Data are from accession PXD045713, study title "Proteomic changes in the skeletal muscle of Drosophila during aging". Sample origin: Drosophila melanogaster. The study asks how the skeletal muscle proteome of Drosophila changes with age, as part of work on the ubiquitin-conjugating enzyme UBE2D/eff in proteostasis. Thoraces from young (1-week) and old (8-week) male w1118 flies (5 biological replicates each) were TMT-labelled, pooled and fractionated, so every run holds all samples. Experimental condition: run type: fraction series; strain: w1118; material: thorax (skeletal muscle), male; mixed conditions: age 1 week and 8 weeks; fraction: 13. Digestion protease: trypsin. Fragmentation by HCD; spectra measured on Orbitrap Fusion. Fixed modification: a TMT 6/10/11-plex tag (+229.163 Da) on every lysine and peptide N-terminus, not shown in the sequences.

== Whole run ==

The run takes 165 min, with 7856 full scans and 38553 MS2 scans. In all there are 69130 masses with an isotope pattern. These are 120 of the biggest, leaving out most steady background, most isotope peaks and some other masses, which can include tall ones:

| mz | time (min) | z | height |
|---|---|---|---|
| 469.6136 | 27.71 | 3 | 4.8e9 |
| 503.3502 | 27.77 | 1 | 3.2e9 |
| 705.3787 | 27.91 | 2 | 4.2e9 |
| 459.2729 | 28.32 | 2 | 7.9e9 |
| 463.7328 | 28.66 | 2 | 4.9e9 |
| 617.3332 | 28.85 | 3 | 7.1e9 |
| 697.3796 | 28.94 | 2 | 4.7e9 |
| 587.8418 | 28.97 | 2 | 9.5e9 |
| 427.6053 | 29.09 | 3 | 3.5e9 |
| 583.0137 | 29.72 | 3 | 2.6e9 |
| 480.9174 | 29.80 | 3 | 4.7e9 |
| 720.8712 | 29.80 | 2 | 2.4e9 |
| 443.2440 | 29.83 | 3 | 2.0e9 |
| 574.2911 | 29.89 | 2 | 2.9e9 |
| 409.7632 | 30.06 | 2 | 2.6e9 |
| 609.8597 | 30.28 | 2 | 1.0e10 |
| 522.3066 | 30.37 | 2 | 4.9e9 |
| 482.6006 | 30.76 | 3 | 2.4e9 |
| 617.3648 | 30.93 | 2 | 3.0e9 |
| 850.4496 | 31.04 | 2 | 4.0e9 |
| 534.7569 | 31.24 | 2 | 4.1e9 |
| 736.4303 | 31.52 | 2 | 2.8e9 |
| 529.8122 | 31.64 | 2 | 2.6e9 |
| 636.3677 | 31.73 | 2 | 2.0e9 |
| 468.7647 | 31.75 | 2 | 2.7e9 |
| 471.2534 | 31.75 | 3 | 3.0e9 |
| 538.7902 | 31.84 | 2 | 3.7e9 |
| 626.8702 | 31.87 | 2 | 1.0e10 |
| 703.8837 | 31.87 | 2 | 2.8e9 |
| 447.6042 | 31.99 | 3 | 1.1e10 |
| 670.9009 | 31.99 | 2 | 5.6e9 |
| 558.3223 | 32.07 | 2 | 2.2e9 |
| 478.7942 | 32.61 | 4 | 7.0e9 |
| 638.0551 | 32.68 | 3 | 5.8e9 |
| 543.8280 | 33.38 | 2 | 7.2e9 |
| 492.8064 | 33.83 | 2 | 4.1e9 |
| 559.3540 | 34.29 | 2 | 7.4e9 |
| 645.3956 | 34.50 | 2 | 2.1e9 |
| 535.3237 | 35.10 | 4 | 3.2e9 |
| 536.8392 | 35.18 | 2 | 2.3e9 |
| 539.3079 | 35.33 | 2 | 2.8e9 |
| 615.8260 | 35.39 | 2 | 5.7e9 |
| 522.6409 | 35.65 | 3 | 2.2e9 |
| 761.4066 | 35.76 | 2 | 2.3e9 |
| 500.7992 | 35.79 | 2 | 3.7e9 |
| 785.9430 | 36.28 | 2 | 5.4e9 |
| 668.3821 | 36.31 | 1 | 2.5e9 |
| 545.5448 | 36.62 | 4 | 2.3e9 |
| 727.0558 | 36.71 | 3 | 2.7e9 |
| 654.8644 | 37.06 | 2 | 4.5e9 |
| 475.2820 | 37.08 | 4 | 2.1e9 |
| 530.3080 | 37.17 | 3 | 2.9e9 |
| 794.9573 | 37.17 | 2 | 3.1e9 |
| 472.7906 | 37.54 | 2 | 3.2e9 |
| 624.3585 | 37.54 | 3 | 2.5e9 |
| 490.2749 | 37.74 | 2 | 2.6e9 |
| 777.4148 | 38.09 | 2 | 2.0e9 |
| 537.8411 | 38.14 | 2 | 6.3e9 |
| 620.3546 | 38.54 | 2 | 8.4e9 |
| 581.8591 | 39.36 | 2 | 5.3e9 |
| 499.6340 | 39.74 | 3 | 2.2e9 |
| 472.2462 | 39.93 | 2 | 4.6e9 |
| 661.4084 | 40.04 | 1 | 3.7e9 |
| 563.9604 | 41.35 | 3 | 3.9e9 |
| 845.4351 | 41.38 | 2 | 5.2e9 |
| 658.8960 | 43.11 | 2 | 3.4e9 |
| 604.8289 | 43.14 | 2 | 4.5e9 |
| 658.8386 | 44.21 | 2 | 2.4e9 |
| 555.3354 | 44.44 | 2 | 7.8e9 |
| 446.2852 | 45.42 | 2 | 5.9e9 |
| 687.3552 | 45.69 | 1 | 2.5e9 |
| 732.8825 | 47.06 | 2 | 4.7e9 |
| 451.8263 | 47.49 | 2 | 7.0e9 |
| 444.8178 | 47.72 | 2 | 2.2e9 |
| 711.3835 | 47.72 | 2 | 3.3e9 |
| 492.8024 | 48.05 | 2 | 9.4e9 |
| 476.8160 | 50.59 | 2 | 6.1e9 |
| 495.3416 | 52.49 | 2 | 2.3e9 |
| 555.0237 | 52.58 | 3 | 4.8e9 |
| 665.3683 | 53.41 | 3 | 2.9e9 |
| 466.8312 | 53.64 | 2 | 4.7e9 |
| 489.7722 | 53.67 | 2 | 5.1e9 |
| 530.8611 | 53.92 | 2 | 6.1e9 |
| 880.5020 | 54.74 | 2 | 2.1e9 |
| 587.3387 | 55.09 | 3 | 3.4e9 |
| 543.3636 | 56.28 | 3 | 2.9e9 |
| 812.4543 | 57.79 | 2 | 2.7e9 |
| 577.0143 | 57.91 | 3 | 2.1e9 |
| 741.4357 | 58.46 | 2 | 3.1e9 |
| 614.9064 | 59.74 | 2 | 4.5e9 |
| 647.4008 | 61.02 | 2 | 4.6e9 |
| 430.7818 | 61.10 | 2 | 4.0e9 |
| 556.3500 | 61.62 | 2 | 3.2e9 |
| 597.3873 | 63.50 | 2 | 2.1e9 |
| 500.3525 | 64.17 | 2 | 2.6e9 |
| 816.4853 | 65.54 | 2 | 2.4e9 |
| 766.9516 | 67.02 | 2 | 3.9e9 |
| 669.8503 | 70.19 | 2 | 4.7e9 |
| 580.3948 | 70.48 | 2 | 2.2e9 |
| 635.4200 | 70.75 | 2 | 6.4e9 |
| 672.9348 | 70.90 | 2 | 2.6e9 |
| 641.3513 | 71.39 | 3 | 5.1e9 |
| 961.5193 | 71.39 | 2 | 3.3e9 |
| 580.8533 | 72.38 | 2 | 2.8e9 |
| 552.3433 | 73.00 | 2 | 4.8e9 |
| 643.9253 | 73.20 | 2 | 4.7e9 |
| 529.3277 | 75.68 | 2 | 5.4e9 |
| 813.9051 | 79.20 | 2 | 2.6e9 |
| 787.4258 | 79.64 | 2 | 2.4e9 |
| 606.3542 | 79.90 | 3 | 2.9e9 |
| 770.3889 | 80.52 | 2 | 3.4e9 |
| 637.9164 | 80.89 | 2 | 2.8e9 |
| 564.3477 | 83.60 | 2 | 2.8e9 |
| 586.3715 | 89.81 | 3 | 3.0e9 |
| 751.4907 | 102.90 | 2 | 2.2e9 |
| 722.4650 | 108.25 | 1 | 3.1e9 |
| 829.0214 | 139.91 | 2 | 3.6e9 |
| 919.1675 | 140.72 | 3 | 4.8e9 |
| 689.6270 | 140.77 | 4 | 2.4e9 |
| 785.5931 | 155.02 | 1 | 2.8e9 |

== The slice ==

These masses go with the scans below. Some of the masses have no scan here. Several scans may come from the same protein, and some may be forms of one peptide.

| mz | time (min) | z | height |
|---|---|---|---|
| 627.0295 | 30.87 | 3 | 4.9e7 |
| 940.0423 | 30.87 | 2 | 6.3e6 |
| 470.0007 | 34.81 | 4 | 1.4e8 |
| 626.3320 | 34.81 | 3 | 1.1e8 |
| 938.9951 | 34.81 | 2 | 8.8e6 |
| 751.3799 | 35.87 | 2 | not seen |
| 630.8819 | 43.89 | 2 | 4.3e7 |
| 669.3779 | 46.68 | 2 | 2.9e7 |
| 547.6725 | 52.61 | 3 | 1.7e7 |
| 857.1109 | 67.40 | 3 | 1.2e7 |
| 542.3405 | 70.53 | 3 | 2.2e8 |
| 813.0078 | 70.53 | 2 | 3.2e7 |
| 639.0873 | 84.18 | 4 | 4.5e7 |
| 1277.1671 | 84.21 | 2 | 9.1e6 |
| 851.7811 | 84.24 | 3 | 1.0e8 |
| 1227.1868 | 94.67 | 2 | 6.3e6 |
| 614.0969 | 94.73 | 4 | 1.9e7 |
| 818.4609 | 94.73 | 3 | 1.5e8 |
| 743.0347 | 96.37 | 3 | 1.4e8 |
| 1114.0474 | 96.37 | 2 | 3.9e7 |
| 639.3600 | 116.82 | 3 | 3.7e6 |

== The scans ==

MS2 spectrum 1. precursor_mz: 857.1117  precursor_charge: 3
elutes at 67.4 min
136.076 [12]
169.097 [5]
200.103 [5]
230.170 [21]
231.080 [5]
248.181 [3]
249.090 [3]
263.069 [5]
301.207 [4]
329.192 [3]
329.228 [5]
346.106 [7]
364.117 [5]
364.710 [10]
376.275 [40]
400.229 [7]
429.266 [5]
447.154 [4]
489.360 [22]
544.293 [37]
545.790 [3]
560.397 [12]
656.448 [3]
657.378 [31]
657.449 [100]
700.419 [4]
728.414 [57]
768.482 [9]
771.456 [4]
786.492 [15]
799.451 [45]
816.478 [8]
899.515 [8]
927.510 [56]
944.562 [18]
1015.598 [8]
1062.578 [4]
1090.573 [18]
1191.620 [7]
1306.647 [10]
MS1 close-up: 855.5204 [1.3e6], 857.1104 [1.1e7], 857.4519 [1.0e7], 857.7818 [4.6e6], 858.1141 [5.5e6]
Peak annotations: 136.076 imm(Y) | 169.097 int. PA | 200.103 int. AQ | 230.170 intact tag | 231.080 int. M(ox)T-H2O | 249.090 int. M(ox)T | 263.069 int. DM(ox) | 301.207 b1+ | 329.228 y4++ | 346.106 int. TDM(ox)-H2O | 364.117 int. TDM(ox) | 376.275 y1+ | 429.266 b2+ | 489.360 y2+ | 544.293 b3+ | 560.397 y3+ | 657.378 b4+ | 657.449 y4+ | 700.419 a5+ | 728.414 b5+ | 768.482 y5-H2O+ | 771.456 a6+ | 786.492 y5+ | 799.451 b6+ | 899.515 a7+ | 927.510 b7+ | 944.562 y7+ | 1015.598 y8+ | 1062.578 a8+ | 1090.573 b8+ | 1191.620 b9+ | 1306.647 b10+
Hits:
* AQDLAAQYTDM(ox)TASAEPAIK: 99%
Source protein: Laminin subunit alpha (LanA, Q00174)

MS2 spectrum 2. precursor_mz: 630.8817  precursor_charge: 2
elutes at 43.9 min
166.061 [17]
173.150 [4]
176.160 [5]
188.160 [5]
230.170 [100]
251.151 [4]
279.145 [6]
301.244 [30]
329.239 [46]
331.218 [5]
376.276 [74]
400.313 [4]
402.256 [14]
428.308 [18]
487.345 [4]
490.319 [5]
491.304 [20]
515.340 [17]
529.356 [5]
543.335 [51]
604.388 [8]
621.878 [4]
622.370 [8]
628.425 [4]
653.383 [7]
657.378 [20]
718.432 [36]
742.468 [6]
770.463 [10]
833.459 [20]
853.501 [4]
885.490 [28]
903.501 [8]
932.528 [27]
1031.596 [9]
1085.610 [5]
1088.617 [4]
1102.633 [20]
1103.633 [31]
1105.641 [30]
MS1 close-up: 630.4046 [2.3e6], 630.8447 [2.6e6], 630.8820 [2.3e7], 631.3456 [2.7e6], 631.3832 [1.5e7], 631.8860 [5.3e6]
Peak annotations: 230.170 intact tag | 301.244 a1+ | 329.239 b1+ | 376.276 y1+ | 400.313 a2+ | 428.308 b2+ | 491.304 y2+ | 515.340 a3+ | 543.335 b3+ | 604.388 y3+ | 621.878 precursor-H2O++ | 622.370 precursor-NH3++ | 657.378 b4+ | 718.432 y4+ | 742.468 a5+ | 770.463 b5+ | 833.459 y5+ | 885.490 b6+ | 932.528 y6+
Hits:
* VVDNIDK: 99%
Source protein: LP18708p (nocte, Q9W2U7)

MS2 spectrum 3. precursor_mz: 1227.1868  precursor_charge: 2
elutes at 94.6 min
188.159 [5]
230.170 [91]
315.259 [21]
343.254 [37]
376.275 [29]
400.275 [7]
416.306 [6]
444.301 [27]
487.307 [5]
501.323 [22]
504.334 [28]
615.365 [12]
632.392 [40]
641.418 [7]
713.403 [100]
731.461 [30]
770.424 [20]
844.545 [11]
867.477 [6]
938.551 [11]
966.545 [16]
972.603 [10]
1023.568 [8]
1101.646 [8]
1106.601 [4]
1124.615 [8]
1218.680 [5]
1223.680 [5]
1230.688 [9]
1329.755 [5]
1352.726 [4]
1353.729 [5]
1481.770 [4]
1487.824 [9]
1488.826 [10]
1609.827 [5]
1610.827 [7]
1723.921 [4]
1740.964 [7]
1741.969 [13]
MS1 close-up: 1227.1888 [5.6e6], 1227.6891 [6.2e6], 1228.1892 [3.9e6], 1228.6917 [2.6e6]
Peak annotations: 230.170 intact tag | 315.259 a1+ | 343.254 b1+ | 376.275 y1+ | 416.306 a2+ | 444.301 b2+ | 487.307 y2-NH3+ | 501.323 b3+ | 504.334 y2+ | 615.365 y3-NH3+ | 632.392 y3+ | 713.403 b5+ | 731.461 y4+ | 770.424 b6+ | 844.545 y5+ | 867.477 b7+ | 938.551 a8+ | 966.545 b8+ | 972.603 y6+ | 1023.568 b9+ | 1101.646 y7+ | 1106.601 b10-H2O+ | 1124.615 b10+ | 1218.680 precursor-NH3++ | 1223.680 b11+ | 1230.688 y8+ | 1329.755 y9+ | 1352.726 b12+ | 1353.729 b12+ 13C | 1481.770 b13+ | 1487.824 y11+ | 1488.826 y11+ 13C | 1609.827 b14+ | 1610.827 b14+ 13C | 1740.964 y14+ | 1741.969 y14+ 13C
Hits:
* LTGPDGPVGTVEEQIVQQK: 99%
Source protein: Paxillin (Pax, Q9BPQ9)

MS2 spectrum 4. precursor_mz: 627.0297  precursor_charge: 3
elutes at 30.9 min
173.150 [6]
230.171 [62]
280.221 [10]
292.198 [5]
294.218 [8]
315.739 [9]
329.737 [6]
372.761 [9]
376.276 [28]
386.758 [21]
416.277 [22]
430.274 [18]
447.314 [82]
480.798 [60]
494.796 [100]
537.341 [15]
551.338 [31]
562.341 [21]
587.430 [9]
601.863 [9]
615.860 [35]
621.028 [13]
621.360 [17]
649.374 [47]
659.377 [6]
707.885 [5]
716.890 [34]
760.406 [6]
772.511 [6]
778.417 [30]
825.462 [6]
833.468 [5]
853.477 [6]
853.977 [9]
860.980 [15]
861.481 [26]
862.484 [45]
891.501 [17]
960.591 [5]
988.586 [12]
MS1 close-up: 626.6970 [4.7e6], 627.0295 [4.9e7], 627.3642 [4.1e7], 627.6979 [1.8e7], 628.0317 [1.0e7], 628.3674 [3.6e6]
Peak annotations: 230.171 intact tag | 294.218 b1++ | 329.737 b2++ | 376.276 y1+ | 386.758 b3++ | 430.274 b4++ | 447.314 y2+ | 494.796 b5++ | 551.338 b6++ | 562.341 y3+ | 587.430 b1+ | 615.860 b7++ | 621.028 precursor-H2O+++ | 621.360 precursor-NH3+++ | 649.374 y4+ | 659.377 b8++ | 707.885 b9-H2O++ | 716.890 b9++ | 760.406 y5-H2O+ | 772.511 b3+ | 778.417 y5+ | 891.501 y6+ | 960.591 a5+ | 988.586 b5+
Hits:
* KANSELESDAK: 99%
Source protein: Laminin subunit alpha (LanA, Q00174)

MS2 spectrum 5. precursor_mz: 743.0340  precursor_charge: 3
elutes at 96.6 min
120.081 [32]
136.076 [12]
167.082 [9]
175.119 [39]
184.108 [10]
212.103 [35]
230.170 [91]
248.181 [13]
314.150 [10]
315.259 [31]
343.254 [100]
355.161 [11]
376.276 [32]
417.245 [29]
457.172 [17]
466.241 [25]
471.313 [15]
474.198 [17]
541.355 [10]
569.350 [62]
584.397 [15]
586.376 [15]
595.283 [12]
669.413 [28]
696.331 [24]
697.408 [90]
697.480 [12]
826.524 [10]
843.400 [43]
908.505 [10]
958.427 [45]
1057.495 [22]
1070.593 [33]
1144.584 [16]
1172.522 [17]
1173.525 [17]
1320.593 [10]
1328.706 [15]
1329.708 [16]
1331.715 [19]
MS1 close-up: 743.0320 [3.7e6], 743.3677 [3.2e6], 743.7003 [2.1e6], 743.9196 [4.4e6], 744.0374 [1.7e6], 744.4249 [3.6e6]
Peak annotations: 120.081 imm(F) | 136.076 imm(Y) | 175.119 y1+ | 184.108 int. PN-CO | 212.103 int. PN | 230.170 intact tag | 315.259 a1+ | 343.254 b1+ | 355.161 int. PEQ | 466.241 y4+ | 474.198 int. PNFD | 541.355 a3+ | 569.350 b3+ | 595.283 y5+ | 669.413 a4+ | 696.331 y6+ | 697.408 b4+ | 843.400 y7+ | 908.505 b6+ | 958.427 y8+ | 1057.495 y9+ | 1172.522 y10+ | 1173.525 y10+ 13C
Hits:
* LPEQPNFDVDFTEAGYR: 99%
Source protein: Laminin subunit alpha (LanA, Q00174)
Looks chimeric with: IQLLEEDLER (2+, m/z 743.92): 417.245 y3+ | 471.313 b2+ | 584.397 b3+ | 697.480 b4+ | 826.524 b5+ | 1070.593 b7+ | 1144.584 y9+

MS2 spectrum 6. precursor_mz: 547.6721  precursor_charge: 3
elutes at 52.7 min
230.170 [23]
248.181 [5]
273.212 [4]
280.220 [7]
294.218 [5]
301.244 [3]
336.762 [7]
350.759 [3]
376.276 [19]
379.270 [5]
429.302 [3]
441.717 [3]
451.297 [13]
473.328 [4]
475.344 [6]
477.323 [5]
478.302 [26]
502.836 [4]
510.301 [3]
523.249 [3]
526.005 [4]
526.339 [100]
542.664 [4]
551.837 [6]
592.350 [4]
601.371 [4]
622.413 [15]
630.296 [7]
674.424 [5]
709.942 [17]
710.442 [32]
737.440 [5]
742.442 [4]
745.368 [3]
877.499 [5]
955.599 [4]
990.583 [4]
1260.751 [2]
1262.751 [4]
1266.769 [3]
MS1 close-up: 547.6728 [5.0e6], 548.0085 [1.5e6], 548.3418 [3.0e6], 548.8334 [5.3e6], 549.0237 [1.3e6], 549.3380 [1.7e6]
Peak annotations: 230.170 intact tag | 294.218 b1++ | 350.759 b2++ | 376.276 y1+ | 379.270 b3++ | 475.344 y2+ | 510.301 b5++ | 526.339 precursor-CH4SO+++ | 622.413 y3+ | 737.440 y4+ | 877.499 y6-CH4SO+ | 955.599 b5-CH4SO+ | 990.583 y7-CH4SO+
Hits:
* KLGM(ox)DFVK: 99%
Source protein: CG16985 protein (BcDNA:RE30174, Q9VZZ6)

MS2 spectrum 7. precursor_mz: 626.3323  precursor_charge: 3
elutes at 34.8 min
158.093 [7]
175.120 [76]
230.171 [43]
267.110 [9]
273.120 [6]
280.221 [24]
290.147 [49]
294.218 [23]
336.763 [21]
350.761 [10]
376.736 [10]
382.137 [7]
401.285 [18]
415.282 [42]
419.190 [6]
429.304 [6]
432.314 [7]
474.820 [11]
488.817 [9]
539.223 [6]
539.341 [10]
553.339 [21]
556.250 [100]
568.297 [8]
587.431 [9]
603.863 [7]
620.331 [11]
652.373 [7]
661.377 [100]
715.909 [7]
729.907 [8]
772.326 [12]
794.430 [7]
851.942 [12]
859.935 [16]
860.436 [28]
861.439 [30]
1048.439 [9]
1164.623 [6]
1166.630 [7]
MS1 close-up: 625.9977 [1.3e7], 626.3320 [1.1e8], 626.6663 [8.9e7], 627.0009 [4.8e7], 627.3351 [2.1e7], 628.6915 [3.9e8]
Peak annotations: 158.093 y1-NH3+ | 175.120 y1+ | 230.171 intact tag | 267.110 int. HE | 273.120 y2-NH3+ | 290.147 y2+ | 294.218 b1++ | 350.761 b2++ | 382.137 int. DHE | 415.282 b3++ | 419.190 y3+ | 488.817 b4++ | 539.223 y4-NH3+ | 553.339 b5++ | 556.250 y4+ | 587.431 b1+ | 603.863 b6++ | 620.331 precursor-H2O+++ | 652.373 b7-H2O++ | 661.377 b7++ | 729.907 b8++ | 772.326 y6+ | 794.430 b9++ | 851.942 b10++ | 1048.439 y8+
Hits:
* KIEFETDHEDR: 99%
Source protein: Laminin subunit alpha (LanA, Q00174)

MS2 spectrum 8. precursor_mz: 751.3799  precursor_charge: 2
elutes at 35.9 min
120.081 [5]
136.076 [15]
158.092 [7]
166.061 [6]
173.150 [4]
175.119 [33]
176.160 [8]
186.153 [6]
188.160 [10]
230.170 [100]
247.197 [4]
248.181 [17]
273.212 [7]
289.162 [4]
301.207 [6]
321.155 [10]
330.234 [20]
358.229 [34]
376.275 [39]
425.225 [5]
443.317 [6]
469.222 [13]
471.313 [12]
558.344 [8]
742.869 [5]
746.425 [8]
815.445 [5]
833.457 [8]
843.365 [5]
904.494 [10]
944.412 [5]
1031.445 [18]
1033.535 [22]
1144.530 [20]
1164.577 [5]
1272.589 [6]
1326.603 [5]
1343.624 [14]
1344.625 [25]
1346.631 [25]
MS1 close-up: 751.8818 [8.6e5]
Peak annotations: 136.076 imm(Y) | 158.092 y1-NH3+ | 175.119 y1+ | 230.170 intact tag | 321.155 y2-NH3+ | 330.234 a1+ | 358.229 b1+ | 443.317 a2+ | 469.222 y3+ | 471.313 b2+ | 558.344 b3+ | 742.869 precursor-NH3++ | 746.425 b5+ | 815.445 b6-H2O+ | 833.457 b6+ | 843.365 y7+ | 904.494 b7+ | 944.412 y8+ | 1031.445 y9+ | 1033.535 b8+ | 1144.530 y10+ | 1164.577 b9+
Hits:
* QISTSSAEMYR: 99%
Source protein: FI23914p1 (HIPP1, Q9VPB0)

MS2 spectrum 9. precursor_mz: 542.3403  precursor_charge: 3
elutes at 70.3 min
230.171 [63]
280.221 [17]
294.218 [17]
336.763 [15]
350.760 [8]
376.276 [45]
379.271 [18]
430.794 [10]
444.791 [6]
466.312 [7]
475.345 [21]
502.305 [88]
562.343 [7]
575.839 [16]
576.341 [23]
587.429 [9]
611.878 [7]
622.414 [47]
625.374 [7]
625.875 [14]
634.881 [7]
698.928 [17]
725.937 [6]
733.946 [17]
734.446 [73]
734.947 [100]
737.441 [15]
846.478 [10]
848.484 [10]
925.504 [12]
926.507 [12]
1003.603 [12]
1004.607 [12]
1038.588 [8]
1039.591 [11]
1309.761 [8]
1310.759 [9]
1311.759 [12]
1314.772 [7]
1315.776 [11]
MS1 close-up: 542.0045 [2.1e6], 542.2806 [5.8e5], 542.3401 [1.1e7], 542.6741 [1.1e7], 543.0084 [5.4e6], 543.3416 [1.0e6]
Compared with scan 6, the neutral mass is about 16.00 Da lighter. The peaks in common include that scan's b1++, b2++, b3++, y1+, y2+, y3+ and y4+. Moved by the same mass, divided by the ion's charge: that scan's b5++ to 502.305.
Peak annotations: 230.171 intact tag | 294.218 b1++ | 350.760 b2++ | 376.276 y1+ | 379.271 b3++ | 444.791 b4++ | 475.345 y2+ | 502.305 b5++ | 575.839 b6++ | 587.429 b1+ | 622.414 y3+ | 625.374 b7++ | 737.441 y4+ | 925.504 y6+ | 926.507 y6+ 13C | 1003.603 b5+ | 1004.607 b5+ 13C | 1038.588 y7+
Hits:
* KLGMDFVK: 99%
Source protein: CG16985 protein (BcDNA:RE30174, Q9VZZ6)

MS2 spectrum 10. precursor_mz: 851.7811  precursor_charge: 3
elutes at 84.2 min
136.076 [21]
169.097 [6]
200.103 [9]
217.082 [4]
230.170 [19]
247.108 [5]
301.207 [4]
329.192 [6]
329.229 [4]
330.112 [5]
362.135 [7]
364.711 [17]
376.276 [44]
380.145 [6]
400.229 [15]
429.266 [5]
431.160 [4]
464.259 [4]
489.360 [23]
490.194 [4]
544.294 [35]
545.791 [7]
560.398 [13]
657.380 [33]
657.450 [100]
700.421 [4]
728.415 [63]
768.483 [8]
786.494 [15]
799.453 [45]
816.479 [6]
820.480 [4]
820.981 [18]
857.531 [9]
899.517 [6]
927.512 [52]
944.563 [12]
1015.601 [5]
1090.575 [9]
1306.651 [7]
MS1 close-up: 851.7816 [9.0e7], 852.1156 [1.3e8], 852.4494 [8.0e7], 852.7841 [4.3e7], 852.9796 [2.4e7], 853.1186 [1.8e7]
Against scan 1, this peptide measures about 15.99 Da lighter. Shared peaks include that scan's y1+, y2+, y3+, y4+, y4++, y5+, y7+ and y8+.
Peak annotations: 136.076 imm(Y) | 169.097 int. PA | 200.103 int. AQ | 217.082 int. TD | 230.170 intact tag | 301.207 b1+ | 329.229 y4++ | 362.135 int. YTD-H2O | 376.276 y1+ | 380.145 int. YTD | 429.266 b2+ | 489.360 y2+ | 544.294 b3+ | 560.398 y3+ | 657.380 b4+ | 657.450 y4+ | 700.421 a5+ | 728.415 b5+ | 768.483 y5-H2O+ | 786.494 y5+ | 799.453 b6+ | 857.531 y6+ | 899.517 a7+ | 927.512 b7+ | 944.563 y7+ | 1015.601 y8+ | 1090.575 b8+ | 1306.651 b10+
Hits:
* AQDLAAQYTDMTASAEPAIK: 99%
Source protein: Laminin subunit alpha (LanA, Q00174)

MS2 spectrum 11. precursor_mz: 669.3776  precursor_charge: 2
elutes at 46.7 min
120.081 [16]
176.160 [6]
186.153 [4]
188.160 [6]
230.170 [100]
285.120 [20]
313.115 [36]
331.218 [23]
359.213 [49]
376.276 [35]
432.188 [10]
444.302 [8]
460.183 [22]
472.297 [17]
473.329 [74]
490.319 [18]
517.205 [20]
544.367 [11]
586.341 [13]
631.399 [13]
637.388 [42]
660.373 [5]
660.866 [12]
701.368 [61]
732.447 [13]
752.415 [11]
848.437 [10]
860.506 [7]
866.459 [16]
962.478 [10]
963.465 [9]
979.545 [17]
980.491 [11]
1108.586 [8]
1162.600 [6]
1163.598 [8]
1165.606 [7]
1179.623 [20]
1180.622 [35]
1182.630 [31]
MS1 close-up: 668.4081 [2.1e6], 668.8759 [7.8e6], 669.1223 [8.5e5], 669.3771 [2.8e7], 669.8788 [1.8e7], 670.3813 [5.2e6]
Peak annotations: 120.081 imm(F) | 230.170 intact tag | 331.218 a1+ | 359.213 b1+ | 376.276 y1+ | 444.302 a2+ | 472.297 b2+ | 490.319 y2+ | 586.341 b3+ | 637.388 y3+ | 660.373 precursor-H2O++ | 660.866 precursor-NH3++ | 701.368 b4+ | 752.415 y4+ | 848.437 b5+ | 866.459 y5+ | 962.478 b6+ | 979.545 y6+
Hits:
* ELNDFNK: 99%
Source protein: Putative ATP-dependent RNA helicase SoYb (SoYb, Q9VL52)

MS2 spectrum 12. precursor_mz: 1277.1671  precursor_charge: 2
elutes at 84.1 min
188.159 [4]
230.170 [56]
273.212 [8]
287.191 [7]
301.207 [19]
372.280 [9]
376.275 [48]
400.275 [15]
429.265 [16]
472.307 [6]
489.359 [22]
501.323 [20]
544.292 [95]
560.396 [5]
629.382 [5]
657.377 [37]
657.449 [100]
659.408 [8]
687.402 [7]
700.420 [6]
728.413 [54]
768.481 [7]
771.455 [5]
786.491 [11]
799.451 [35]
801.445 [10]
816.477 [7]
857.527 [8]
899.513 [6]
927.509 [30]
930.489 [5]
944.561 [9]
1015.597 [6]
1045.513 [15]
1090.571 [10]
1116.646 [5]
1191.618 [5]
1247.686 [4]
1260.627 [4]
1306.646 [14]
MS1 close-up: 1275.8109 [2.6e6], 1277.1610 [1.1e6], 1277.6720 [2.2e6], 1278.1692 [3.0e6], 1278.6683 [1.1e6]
Same neutral mass as scan 10, in a different charge state and at about the same time. Recurring here: scan 10's y1+, y2+, y3+, y4+, y5+, y6+, y7+ and y8+.
Peak annotations: 230.170 intact tag | 273.212 a1+ | 301.207 b1+ | 376.275 y1+ | 429.265 b2+ | 489.359 y2+ | 544.292 b3+ | 560.396 y3+ | 629.382 a4+ | 657.377 b4+ | 657.449 y4+ | 700.420 a5+ | 728.413 b5+ | 768.481 y5-H2O+ | 771.455 a6+ | 786.491 y5+ | 799.451 b6+ | 857.527 y6+ | 899.513 a7+ | 927.509 b7+ | 944.561 y7+ | 1015.597 y8+ | 1090.571 b8+ | 1116.646 y9+ | 1191.618 b9+ | 1247.686 y10+ | 1306.646 b10+
Hits:
* AQDLAAQYTDMTASAEPAIK: 99%
Source protein: Laminin subunit alpha (LanA, Q00174)

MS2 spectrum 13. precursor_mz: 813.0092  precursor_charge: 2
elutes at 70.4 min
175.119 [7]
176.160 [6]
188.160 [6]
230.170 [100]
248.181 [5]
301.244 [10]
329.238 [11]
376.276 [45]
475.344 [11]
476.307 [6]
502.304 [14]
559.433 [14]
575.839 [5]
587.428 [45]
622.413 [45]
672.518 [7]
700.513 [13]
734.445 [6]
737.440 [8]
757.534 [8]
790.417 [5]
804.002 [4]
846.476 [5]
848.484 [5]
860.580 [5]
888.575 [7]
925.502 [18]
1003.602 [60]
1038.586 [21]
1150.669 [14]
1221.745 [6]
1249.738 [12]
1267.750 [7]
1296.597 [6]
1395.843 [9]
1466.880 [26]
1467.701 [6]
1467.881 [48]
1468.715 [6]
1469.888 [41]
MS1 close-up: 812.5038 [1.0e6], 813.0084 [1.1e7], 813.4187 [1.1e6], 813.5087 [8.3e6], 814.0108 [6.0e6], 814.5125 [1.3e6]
Same neutral mass as scan 9, at another charge and at about the same time. Recurring here: scan 9's b5++, b6++, y1+, y2+, y3+, y4+, y6+ and y7+.
Peak annotations: 230.170 intact tag | 376.276 y1+ | 475.344 y2+ | 502.304 b5++ | 559.433 a1+ | 575.839 b6++ | 587.428 b1+ | 622.413 y3+ | 672.518 a2+ | 700.513 b2+ | 737.440 y4+ | 757.534 b3+ | 804.002 precursor-H2O++ | 860.580 a4+ | 888.575 b4+ | 925.502 y6+ | 1003.602 b5+ | 1038.586 y7+ | 1150.669 b6+ | 1221.745 a7+ | 1249.738 b7+
Hits:
* KLGMDFVK: 99%
Source protein: CG16985 protein (BcDNA:RE30174, Q9VZZ6)

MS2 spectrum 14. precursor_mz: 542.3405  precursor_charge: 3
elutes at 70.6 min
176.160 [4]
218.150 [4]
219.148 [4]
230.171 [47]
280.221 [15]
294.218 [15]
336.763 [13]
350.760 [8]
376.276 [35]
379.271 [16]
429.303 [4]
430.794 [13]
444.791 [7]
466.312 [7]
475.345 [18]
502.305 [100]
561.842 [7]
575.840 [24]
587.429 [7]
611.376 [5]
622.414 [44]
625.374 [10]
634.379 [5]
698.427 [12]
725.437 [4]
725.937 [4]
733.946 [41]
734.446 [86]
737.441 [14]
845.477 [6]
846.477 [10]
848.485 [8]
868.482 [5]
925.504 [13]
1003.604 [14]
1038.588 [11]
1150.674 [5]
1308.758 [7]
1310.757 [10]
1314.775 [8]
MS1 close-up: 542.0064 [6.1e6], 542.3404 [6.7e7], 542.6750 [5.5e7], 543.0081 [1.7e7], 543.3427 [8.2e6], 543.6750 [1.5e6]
Same precursor as scan 9 and at about the same time. The peaks in common include scan 9's b6++, b7++, y1+, y2+, y3+, y4+, y6+ and y7+.
Peak annotations: 230.171 intact tag | 294.218 b1++ | 350.760 b2++ | 376.276 y1+ | 379.271 b3++ | 444.791 b4++ | 475.345 y2+ | 502.305 b5++ | 575.840 b6++ | 587.429 b1+ | 622.414 y3+ | 625.374 b7++ | 737.441 y4+ | 868.482 y5+ | 925.504 y6+ | 1003.604 b5+ | 1038.588 y7+ | 1150.674 b6+
Hits:
* KLGMDFVK: 99%
Source protein: CG16985 protein (BcDNA:RE30174, Q9VZZ6)

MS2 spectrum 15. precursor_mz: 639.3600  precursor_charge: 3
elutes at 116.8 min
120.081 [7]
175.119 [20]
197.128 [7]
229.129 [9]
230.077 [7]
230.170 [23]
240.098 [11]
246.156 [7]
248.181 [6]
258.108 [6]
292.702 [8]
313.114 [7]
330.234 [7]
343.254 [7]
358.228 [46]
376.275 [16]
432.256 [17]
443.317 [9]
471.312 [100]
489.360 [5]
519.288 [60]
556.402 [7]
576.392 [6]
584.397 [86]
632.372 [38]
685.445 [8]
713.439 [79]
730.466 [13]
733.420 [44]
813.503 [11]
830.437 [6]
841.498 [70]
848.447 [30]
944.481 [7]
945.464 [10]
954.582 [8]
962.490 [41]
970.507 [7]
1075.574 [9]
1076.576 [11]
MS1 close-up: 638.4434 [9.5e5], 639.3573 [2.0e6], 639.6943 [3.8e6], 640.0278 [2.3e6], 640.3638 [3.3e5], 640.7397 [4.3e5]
Peak annotations: 175.119 y1+ | 229.129 y2-NH3+ | 230.077 int. ND | 230.170 intact tag | 240.098 int. EQ-H2O | 246.156 y2+ | 258.108 int. EQ | 330.234 a1+ | 358.228 b1+ | 432.256 y4+ | 443.317 a2+ | 471.312 b2+ | 519.288 y5+ | 556.402 a3+ | 584.397 b3+ | 632.372 y6+ | 685.445 a4+ | 713.439 b4+ | 733.420 y7+ | 813.503 a5+ | 830.437 y8-H2O+ | 841.498 b5+ | 848.447 y8+ | 944.481 y9-H2O+ | 945.464 y9-NH3+ | 954.582 b6+ | 962.490 y9+ | 1075.574 y10+ | 1076.576 y10+ 13C
Hits:
* QLLEQLNDTLSSVAR: 99%
Source protein: FI23914p1 (HIPP1, Q9VPB0)

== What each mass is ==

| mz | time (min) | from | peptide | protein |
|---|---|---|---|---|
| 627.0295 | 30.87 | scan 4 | KANSELESDAK | LanA |
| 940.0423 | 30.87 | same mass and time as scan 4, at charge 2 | KANSELESDAK | LanA |
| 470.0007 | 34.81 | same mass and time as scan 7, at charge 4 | KIEFETDHEDR | LanA |
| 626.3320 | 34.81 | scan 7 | KIEFETDHEDR | LanA |
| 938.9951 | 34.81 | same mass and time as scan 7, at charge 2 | KIEFETDHEDR | LanA |
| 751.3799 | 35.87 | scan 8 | QISTSSAEMYR | HIPP1 |
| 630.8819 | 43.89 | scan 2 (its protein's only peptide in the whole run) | VVDNIDK | nocte (rests on one peptide) |
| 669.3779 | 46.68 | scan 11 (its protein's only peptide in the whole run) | ELNDFNK | SoYb (rests on one peptide) |
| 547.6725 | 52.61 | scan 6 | KLGM(ox)DFVK | CG16985 protein (Q9VZZ6) |
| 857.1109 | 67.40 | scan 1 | AQDLAAQYTDM(ox)TASAEPAIK | LanA |
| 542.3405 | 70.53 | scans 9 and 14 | KLGMDFVK | CG16985 protein (Q9VZZ6) |
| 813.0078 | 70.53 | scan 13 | KLGMDFVK | CG16985 protein (Q9VZZ6) |
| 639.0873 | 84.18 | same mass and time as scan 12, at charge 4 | AQDLAAQYTDMTASAEPAIK | LanA |
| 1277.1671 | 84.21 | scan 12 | AQDLAAQYTDMTASAEPAIK | LanA |
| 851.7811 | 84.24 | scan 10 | AQDLAAQYTDMTASAEPAIK | LanA |
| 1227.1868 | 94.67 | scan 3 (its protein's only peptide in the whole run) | LTGPDGPVGTVEEQIVQQK | Pax (rests on one peptide) |
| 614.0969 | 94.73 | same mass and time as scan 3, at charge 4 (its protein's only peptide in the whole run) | LTGPDGPVGTVEEQIVQQK | Pax (rests on one peptide) |
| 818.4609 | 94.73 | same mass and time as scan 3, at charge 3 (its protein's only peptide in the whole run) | LTGPDGPVGTVEEQIVQQK | Pax (rests on one peptide) |
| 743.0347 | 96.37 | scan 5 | LPEQPNFDVDFTEAGYR | LanA |
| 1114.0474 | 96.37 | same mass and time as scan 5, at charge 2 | LPEQPNFDVDFTEAGYR | LanA |
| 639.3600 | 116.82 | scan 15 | QLLEQLNDTLSSVAR | HIPP1 |

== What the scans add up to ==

- Scans 1, 4, 5, 7, 10 and 12: 4 peptides of Laminin subunit alpha (LanA, Q00174). These scans cover residues 1185-1195, 2179-2189, 2435-2454 and 3335-3351 of its 3712 residues.
- Scans 8 and 15: 2 peptides of FI23914p1 (HIPP1, Q9VPB0). These scans cover residues 698-712 and 869-879 of its 926 residues.